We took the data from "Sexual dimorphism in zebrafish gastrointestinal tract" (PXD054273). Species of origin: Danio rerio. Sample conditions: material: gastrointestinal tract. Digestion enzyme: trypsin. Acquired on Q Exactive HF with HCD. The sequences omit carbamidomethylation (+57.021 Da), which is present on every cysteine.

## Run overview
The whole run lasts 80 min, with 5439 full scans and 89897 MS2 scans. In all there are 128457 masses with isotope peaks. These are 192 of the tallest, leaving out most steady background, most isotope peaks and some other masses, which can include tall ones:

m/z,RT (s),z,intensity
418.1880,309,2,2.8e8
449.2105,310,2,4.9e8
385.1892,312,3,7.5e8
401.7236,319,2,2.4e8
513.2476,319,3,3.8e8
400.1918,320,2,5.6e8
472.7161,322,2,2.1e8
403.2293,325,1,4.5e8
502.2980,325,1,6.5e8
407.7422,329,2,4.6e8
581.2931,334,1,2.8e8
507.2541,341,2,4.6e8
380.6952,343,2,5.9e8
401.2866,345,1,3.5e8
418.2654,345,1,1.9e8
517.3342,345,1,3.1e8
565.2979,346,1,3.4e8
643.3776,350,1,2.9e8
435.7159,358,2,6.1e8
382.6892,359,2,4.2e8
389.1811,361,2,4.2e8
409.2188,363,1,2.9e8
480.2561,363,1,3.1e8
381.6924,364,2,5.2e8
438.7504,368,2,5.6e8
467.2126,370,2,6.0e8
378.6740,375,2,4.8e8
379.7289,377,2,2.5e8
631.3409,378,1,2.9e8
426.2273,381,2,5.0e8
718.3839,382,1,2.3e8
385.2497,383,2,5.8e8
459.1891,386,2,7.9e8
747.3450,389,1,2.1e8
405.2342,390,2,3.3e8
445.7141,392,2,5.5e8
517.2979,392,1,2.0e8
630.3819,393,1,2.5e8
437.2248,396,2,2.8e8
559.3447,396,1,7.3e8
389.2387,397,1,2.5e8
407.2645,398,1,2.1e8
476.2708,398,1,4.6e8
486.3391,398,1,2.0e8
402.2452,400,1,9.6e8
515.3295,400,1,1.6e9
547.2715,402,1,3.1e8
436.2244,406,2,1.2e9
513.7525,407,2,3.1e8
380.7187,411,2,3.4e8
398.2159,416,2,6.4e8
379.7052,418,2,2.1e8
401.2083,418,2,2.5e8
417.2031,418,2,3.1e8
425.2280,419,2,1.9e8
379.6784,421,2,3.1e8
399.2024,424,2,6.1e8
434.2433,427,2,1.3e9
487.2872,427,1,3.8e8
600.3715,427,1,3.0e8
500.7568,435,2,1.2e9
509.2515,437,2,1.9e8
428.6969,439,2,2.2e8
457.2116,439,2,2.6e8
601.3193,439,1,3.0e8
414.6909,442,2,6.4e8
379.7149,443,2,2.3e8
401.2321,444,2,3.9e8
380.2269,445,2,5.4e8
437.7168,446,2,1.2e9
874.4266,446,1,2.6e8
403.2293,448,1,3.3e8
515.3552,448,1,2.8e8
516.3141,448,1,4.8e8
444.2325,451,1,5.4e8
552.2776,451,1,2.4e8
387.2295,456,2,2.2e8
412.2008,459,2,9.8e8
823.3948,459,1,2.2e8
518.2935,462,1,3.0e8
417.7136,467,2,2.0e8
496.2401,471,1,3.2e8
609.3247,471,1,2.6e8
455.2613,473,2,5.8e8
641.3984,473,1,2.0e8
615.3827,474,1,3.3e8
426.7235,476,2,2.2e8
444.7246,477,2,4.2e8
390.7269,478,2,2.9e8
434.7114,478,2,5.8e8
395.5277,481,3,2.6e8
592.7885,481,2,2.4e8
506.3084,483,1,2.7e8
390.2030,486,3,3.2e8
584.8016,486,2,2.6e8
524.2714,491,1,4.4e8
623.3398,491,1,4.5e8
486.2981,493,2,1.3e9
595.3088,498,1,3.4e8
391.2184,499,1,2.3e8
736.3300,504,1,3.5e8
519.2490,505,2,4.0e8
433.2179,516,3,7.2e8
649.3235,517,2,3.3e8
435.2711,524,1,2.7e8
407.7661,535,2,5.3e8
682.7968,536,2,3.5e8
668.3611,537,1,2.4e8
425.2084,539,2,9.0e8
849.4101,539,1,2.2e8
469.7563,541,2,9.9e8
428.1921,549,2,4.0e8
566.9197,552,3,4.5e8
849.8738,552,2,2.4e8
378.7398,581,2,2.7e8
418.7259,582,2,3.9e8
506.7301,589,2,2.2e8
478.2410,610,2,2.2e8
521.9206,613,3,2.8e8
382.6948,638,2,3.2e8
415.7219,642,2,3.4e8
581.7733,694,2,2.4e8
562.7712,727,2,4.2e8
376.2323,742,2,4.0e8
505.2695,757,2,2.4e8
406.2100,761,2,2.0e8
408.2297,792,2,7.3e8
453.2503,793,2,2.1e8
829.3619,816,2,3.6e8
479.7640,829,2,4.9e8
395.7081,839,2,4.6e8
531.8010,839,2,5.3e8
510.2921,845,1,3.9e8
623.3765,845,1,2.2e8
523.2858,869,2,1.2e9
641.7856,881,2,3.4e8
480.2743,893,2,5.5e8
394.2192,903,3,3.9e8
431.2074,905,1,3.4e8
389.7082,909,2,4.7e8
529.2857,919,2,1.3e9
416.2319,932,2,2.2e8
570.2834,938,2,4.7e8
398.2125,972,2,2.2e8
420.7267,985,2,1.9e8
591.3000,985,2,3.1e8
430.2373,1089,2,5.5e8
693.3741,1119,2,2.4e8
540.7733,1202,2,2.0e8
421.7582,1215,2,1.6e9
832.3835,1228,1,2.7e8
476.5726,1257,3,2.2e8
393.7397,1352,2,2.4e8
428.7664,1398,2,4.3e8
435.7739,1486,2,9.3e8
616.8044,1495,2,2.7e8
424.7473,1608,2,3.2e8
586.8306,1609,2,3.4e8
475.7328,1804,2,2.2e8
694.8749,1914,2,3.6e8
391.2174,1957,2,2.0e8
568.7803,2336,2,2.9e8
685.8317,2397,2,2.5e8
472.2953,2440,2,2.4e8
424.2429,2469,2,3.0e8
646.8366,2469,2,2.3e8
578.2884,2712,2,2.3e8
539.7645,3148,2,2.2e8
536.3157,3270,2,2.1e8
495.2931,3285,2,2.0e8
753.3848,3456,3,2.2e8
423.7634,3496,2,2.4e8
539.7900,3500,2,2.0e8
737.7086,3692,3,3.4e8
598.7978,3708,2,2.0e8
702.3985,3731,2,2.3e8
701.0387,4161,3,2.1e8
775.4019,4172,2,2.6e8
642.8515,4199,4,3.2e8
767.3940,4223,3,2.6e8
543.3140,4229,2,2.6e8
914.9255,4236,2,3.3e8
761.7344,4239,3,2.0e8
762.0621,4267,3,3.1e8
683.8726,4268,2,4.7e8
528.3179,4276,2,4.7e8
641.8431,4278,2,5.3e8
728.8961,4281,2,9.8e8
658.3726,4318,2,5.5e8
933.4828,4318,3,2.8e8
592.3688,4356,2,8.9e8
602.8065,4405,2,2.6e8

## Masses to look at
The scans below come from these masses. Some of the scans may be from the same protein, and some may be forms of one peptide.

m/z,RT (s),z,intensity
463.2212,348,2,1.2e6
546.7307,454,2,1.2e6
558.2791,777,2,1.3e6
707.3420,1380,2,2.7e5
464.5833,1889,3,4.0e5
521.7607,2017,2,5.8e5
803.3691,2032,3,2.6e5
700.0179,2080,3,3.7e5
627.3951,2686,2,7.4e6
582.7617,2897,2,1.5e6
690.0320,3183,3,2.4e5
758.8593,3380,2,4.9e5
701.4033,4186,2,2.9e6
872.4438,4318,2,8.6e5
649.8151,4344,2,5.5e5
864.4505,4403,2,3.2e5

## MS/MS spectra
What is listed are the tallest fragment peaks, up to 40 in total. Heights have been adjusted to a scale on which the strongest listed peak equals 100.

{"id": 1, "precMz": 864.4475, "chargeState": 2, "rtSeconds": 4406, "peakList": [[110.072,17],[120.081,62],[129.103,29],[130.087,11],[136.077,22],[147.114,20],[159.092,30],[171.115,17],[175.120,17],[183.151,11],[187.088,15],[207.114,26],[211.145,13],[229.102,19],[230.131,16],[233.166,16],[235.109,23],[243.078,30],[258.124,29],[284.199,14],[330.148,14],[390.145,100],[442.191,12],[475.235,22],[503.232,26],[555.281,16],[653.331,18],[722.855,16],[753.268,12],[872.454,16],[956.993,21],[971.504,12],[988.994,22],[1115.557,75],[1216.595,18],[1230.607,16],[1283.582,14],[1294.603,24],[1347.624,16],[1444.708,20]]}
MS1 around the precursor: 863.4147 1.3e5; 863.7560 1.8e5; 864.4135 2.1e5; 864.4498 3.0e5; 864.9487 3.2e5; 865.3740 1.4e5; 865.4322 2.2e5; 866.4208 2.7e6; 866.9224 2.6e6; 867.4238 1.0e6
Fragment annotation:
mz,ion
175.120,y1
1115.557,y9
1216.595,y10
1347.624,y11
1444.708,y12
722.855,y12 2+
171.115,b2
284.199,b3
330.148,int. PMT
Top hit: IGLPMTPEELLEETR
Estimated confidence: 90%
Protein: Pseudouridine-5'-phosphatase (pudp, A0A8M1N669)

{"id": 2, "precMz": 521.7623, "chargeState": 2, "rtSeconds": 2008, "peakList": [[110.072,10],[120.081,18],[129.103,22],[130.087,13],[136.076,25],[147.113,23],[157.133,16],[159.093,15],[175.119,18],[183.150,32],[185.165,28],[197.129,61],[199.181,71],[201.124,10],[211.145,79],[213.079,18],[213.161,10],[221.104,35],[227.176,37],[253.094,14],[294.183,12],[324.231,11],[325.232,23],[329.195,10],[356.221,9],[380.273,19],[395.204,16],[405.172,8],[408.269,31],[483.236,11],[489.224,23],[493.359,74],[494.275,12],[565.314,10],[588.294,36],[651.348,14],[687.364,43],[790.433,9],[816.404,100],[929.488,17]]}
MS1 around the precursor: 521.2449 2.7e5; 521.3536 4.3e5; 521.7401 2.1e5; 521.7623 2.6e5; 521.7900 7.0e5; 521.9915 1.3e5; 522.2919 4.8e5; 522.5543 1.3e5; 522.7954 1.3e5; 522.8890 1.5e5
Fragment annotation:
mz,ion
147.113,y1
790.433,y6
253.094,b2
129.103,y1-H2O
130.087,y1-NH3
110.072,H immonium
159.093,W immonium
Top hit: DHICIAWK
Estimated confidence: 90%
Protein: Titin isoform X1 (ttn.2, A0AC58GHF7)
Probable second peptide in the scan: LLEVVCGPR, charge 2, m/z 521.79; its peaks: y1 175.119, b2 227.176, y3 329.195, b3 356.221, y4 489.224, y5 588.294, y6 687.364, y7 816.404, y8 929.488

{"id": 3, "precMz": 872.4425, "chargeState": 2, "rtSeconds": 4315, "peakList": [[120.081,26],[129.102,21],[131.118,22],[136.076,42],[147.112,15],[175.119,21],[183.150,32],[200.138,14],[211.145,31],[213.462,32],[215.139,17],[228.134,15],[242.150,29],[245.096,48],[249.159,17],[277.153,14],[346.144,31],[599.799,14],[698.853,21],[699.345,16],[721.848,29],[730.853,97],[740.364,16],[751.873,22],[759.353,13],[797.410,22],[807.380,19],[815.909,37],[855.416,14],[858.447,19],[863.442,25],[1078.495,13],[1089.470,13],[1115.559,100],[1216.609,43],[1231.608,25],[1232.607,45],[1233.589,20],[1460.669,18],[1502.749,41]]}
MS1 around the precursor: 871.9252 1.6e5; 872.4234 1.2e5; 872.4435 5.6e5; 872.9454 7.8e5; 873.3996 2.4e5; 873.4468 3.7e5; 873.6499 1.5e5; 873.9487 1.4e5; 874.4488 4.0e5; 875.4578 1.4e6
Compared with scan 1, this peptide measures about 15.99 Da heavier. The peaks in common include that scan's y1, y9 and y10. Shifted by that mass, divided by the ion's charge: that scan's y12 2+ to 730.853.
Fragment annotation:
mz,ion
175.119,y1
1115.559,y9
1216.609,y10
730.853,y12 2+
815.909,y14 2+
599.799,y10-H2O 2+
698.853,y12-CH4SO 2+
721.848,y12-H2O 2+
863.442,prec-H2O 2+
346.144,int. PM[+15.9949]T
Top hit: IGLPM[+15.9949]TPEELLEETR
Estimated confidence: 90%
Protein: Pseudouridine-5'-phosphatase (pudp, A0A8M1N669)

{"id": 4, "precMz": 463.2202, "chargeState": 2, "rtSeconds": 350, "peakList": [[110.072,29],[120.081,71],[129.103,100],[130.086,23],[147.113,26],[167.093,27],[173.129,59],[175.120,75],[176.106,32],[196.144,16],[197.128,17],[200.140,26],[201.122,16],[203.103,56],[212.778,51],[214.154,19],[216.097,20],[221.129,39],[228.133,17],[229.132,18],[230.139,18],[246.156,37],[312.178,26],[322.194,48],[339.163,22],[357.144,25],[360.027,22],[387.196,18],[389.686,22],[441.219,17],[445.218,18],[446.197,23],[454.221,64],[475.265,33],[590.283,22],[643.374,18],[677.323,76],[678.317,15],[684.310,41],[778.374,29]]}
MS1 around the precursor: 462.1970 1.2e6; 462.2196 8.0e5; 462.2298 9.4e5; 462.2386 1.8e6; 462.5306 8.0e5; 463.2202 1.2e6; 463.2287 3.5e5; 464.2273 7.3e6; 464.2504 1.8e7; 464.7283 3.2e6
Fragment annotation:
mz,ion
175.120,y1
475.265,y4
590.283,y5
677.323,y6
339.163,y6 2+
778.374,y7
389.686,y7 2+
229.132,y4-H2O 2+
221.129,a2
454.221,prec-H2O 2+
120.081,F immonium
Top hit: FTSDGKDR
Estimated confidence: 75%
Alternatives: another sequence or form (confidence 25%)
Protein: Titin isoform X1 (ttn.2, A0AC58GHF7), if the peptide is right

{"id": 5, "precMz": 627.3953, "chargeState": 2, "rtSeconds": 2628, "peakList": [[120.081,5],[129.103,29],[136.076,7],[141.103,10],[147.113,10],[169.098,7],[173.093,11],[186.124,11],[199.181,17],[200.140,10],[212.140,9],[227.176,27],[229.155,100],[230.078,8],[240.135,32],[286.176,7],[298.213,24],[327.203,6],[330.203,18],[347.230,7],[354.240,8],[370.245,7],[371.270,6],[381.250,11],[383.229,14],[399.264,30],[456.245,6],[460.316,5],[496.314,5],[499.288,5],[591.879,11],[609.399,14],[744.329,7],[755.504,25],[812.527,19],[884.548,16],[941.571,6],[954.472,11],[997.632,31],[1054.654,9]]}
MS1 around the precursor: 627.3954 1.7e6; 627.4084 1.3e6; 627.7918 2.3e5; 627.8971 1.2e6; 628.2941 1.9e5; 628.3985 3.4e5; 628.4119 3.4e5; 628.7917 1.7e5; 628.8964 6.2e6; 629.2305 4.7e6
Fragment annotation:
mz,ion
147.113,y1
812.527,y8
941.571,y9
1054.654,y10
591.879,y11 2+
200.140,b2
129.103,y1-H2O
Top hit: AKLELAAVPTIK
Estimated confidence: 90%
Protein: Titin isoform X1 (ttn.2, A0AC58GHF7)

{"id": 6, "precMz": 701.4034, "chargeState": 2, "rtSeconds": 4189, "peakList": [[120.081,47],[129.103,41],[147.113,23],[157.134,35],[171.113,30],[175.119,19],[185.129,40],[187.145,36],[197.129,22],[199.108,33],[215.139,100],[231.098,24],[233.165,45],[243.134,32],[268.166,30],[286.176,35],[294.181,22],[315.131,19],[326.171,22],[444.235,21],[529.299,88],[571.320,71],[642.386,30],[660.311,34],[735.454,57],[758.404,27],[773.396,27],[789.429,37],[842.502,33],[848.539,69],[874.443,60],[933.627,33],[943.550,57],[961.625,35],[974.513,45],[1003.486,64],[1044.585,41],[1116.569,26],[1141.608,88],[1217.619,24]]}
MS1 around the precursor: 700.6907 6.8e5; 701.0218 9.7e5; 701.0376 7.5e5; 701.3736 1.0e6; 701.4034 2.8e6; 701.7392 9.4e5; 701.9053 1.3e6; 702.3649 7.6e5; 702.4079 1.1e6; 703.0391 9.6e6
Fragment annotation:
mz,ion
147.113,y1
529.299,y5
642.386,y6
842.502,y8
943.550,y9
1044.585,y10
129.103,y1-H2O
233.165,a2
268.166,int. LPG
120.081,F immonium
Top hit: LFPTTSLLPGVEK
Estimated confidence: 99%
Protein: Pseudouridine-5'-phosphatase (pudp, A0A8M1N669)

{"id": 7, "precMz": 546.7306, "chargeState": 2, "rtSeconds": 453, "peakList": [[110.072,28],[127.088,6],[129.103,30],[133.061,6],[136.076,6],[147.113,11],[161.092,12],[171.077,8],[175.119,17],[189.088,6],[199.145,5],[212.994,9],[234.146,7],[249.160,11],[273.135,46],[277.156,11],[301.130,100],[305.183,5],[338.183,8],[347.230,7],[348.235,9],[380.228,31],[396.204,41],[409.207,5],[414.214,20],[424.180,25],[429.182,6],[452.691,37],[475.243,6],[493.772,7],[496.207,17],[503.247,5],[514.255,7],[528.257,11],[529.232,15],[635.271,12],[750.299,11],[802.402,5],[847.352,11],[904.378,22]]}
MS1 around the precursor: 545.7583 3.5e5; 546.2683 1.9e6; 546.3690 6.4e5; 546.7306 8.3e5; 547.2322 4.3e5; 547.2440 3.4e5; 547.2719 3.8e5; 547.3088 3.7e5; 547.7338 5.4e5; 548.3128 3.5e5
Fragment annotation:
mz,ion
175.119,y1
338.183,y2
475.243,y3
635.271,y4
750.299,y5
847.352,y6
424.180,y6 2+
904.378,y7
452.691,y7 2+
496.207,y8 2+
189.088,b2
171.077,b2-H2O
161.092,a2
110.072,H immonium
136.076,Y immonium
Top hit: TSGPDCHYR
Estimated confidence: 99%
Protein: Titin isoform X1 (ttn.2, A0AC58GHF7)

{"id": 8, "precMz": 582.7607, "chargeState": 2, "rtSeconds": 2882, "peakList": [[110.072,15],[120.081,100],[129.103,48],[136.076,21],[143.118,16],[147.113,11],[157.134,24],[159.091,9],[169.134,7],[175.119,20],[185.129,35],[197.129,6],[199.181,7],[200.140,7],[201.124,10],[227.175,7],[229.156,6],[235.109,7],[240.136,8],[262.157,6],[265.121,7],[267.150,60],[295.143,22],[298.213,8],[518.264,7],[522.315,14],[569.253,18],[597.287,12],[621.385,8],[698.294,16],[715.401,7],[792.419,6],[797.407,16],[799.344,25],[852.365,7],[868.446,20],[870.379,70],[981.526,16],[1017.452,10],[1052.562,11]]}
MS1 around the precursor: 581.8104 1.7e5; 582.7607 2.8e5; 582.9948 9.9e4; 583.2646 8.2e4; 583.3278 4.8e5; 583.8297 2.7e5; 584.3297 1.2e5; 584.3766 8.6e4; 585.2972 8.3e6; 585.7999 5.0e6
Fragment annotation:
mz,ion
175.119,y1
569.253,y4
698.294,y5
799.344,y6
870.379,y7
1017.452,y8
295.143,b2
852.365,y7-H2O
267.150,a2
120.081,F immonium
Top hit: FFATEFCSR
Estimated confidence: 99%
Protein: Lipase (lipf, Q7ZTR9)

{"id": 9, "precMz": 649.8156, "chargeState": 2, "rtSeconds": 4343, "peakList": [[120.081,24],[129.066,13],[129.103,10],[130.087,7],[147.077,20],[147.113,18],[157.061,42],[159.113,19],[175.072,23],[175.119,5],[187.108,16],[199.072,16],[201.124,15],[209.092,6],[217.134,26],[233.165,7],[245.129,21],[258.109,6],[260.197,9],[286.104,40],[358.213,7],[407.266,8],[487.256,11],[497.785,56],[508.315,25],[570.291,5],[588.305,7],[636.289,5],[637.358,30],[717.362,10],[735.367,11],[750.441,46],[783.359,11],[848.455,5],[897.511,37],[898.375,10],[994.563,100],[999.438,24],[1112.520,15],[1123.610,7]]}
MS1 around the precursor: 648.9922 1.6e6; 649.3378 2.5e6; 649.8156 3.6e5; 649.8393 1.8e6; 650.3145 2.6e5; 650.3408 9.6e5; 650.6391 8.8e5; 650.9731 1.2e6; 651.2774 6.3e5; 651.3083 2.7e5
Fragment annotation:
mz,ion
175.119,y1
636.289,y5
783.359,y6
898.375,y7
999.438,y8
1112.520,y9
187.108,b2
159.113,a2
120.081,F immonium
Top hit: SVLTDFFCGPR
Estimated confidence: 99%
Protein: Ribosome production factor 2 homolog (rpf2, Q6P0C5)

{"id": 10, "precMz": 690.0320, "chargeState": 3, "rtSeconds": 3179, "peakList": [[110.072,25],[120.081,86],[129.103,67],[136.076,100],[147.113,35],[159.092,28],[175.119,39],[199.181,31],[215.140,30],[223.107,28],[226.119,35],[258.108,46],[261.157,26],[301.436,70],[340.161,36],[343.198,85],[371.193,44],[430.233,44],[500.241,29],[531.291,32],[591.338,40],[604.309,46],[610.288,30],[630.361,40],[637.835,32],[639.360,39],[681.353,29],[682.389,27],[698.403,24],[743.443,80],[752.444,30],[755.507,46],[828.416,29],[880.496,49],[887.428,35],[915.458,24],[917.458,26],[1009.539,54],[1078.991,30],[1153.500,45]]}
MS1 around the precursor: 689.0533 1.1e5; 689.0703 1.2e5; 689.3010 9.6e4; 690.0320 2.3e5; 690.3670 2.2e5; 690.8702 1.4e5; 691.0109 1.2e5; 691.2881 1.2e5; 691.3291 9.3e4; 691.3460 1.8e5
Fragment annotation:
mz,ion
147.113,y1
261.157,y2
531.291,y5
630.361,y6
743.443,y7
591.338,y11 2+
604.309,b5
887.428,b8
129.103,y1-H2O
343.198,y3-NH3
226.119,b2-NH3
340.161,int. PQN
120.081,F immonium
Top hit: NKFDVPDAPQNVIVGNVNK
Estimated confidence: 90%
Protein: Titin isoform X1 (ttn.2, A0AC58GHF7)

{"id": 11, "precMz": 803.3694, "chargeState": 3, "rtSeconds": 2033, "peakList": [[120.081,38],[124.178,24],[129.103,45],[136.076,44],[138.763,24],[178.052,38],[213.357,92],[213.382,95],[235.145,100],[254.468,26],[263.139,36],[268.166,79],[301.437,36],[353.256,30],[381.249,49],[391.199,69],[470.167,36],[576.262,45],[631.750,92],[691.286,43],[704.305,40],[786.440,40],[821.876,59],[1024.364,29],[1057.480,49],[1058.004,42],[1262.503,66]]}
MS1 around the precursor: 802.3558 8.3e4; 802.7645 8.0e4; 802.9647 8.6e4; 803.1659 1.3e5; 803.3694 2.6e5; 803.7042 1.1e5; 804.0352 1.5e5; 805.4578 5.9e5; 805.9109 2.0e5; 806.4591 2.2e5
Fragment annotation: none
Top hit: unassigned

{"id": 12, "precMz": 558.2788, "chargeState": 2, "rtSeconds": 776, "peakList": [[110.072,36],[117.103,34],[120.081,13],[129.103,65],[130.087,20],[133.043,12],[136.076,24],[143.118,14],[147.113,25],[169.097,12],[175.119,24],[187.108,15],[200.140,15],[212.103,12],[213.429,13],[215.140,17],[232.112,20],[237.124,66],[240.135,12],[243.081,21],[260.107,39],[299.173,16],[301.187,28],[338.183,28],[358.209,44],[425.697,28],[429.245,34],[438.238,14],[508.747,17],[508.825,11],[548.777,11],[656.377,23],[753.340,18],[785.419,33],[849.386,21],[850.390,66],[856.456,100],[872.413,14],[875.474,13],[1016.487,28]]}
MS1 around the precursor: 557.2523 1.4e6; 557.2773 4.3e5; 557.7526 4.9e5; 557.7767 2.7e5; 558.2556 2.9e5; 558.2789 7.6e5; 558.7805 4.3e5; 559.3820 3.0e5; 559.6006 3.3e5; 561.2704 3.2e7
Fragment annotation:
mz,ion
147.113,y1
301.187,y3
358.209,y4
429.245,y5
656.377,y7
785.419,y8
856.456,y9
1016.487,y10
508.747,y10 2+
260.107,b2
129.103,y1-H2O
130.087,y1-NH3
187.108,y2-NH3
232.112,a2
212.103,int. GPG
299.173,int. NIA
133.043,C(cam) immonium
Top hit: VCAENIAGPGK
Estimated confidence: 99%
Protein: Titin isoform X1 (ttn.2, A0AC58GHF7)

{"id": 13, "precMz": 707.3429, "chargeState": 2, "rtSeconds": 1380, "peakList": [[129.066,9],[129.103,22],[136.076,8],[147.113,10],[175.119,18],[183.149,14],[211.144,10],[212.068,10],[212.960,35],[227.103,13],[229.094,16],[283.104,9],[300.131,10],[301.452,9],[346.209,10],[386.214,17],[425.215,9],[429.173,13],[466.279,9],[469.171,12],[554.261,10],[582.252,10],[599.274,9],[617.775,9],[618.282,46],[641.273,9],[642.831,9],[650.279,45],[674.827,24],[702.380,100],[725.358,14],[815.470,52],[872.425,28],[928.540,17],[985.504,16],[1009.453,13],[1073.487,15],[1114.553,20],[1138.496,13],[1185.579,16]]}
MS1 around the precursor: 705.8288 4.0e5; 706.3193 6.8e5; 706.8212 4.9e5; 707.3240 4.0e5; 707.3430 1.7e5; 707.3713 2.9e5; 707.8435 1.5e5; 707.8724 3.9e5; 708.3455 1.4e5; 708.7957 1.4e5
Fragment annotation:
mz,ion
175.119,y1
466.279,y3
725.358,y6
872.425,y7
985.504,y8
1114.553,y9
229.094,b2
300.131,b3
429.173,b4
212.068,b2-NH3
283.104,b3-NH3
136.076,Y immonium
Top hit: NNAEIFSGDKYR
Estimated confidence: 99%
Protein: Titin isoform X1 (ttn.2, A0AC58GHF7)

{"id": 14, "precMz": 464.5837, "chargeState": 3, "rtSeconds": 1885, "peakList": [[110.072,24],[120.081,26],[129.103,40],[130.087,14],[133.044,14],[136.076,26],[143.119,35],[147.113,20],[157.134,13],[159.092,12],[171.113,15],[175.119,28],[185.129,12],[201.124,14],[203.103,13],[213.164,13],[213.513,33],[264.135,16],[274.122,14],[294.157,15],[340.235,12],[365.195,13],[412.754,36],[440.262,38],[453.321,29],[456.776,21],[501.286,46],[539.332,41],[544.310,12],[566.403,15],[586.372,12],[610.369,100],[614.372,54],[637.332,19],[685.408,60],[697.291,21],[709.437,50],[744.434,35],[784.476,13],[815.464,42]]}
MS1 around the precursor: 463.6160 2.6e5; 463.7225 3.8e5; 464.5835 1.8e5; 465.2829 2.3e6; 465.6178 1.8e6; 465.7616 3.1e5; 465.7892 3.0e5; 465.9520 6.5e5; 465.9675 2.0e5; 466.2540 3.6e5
Fragment annotation:
mz,ion
147.113,y1
697.291,y5
566.403,b5
412.754,b7 2+
129.103,y1-H2O
130.087,y1-NH3
136.076,Y immonium
Top hit: KVLKPEEEEYK
Estimated confidence: 40%
Alternatives: another sequence or form (confidence 60%)
Protein: Titin isoform X1 (ttn.2, A0AC58GHF7), if the peptide is right
Probable second peptide in the scan: KVLCLAVAVGHVK, charge 3, m/z 465.28; its peaks: y4 440.262, b4 501.286, y5 539.332, y6 610.369, b5 614.372, b6 685.408, y7 709.437, b7 784.476

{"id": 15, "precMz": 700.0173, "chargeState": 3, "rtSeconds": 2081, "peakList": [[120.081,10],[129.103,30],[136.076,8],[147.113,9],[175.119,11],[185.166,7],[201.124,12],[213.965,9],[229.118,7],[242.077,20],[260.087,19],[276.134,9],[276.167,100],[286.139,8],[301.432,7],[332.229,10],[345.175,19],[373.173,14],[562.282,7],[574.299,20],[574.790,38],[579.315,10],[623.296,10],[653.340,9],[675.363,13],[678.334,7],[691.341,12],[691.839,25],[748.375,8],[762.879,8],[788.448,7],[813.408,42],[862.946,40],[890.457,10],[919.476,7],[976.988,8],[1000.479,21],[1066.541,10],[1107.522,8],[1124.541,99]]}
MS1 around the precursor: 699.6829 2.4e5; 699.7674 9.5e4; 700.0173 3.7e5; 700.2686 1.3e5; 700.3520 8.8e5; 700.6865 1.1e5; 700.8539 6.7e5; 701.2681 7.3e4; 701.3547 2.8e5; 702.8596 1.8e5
Fragment annotation:
mz,ion
147.113,y1
332.229,y3
562.282,y5
675.363,y6
788.448,y7
1066.541,y9
762.879,y13 2+
813.408,y14 2+
862.946,y15 2+
919.476,y16 2+
976.988,y17 2+
260.087,b3
373.173,b4
129.103,y1-H2O
653.340,y11-NH3 2+
242.077,b3-H2O
345.175,a4
136.076,Y immonium
Top hit: GSDIVTSDQKYDIIDDGKK at M+1
Estimated confidence: 99%
Protein: Titin isoform X1 (ttn.2, A0AC58GHF7)

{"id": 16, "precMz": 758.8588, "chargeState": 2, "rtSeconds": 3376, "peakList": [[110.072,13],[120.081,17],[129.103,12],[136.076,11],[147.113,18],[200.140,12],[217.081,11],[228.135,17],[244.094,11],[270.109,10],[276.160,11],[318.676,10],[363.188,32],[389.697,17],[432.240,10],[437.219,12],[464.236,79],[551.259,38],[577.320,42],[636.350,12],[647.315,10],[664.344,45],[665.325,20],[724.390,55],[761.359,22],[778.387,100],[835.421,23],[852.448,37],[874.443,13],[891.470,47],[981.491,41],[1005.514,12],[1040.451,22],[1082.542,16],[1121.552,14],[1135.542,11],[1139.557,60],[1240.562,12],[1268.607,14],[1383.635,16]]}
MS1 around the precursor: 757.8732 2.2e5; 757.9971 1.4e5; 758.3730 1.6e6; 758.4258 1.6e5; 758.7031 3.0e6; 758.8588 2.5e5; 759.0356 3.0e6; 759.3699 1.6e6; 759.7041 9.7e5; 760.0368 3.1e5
Fragment annotation:
mz,ion
1040.451,y8
1240.562,y10
120.081,F immonium
136.076,Y immonium
Top hit: LYTVSFQEVCDR
Estimated confidence: 60%
Alternatives: another sequence or form (confidence 40%)
Protein: Pseudouridine-5'-phosphatase (pudp, A0A8M1N669), if the peptide is right

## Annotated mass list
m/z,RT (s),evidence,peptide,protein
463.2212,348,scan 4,FTSDGKDR (uncertain),"ttn.2, if the peptide is right"
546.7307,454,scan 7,TSGPDCHYR,ttn.2
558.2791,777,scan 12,VCAENIAGPGK,ttn.2
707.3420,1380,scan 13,NNAEIFSGDKYR,ttn.2
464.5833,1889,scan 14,KVLKPEEEEYK (only a guess),"ttn.2, if the peptide is right"
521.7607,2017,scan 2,DHICIAWK,ttn.2
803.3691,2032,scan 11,no label,-
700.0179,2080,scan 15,GSDIVTSDQKYDIIDDGKK at M+1,ttn.2
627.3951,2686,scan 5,AKLELAAVPTIK,ttn.2
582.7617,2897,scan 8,FFATEFCSR,lipf
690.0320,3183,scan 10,NKFDVPDAPQNVIVGNVNK,ttn.2
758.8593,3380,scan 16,LYTVSFQEVCDR (uncertain),"pudp, if the peptide is right"
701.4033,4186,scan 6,LFPTTSLLPGVEK,pudp
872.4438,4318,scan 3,IGLPM[+15.9949]TPEELLEETR,pudp
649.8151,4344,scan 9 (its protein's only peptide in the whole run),SVLTDFFCGPR,rpf2 (rests on one peptide)
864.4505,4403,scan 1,IGLPMTPEELLEETR,pudp

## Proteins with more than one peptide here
- Scans 1, 3 and 6: 2 peptides of Pseudouridine-5'-phosphatase (pudp, A0A8M1N669). These scans cover residues 63-77 and 83-95 of its 226 residues. Scan 16 may belong here too.
- Scans 2, 5, 7, 10, 12, 13 and 15: 7 peptides of Titin isoform X1 (ttn.2, A0AC58GHF7). These scans cover residues 1920-1931, 10159-10177, 11631-11642, 11824-11842, 12874-12882, 12937-12944 and 13669-13679 of its 31820 residues. Scans 4 and 14 may belong here too.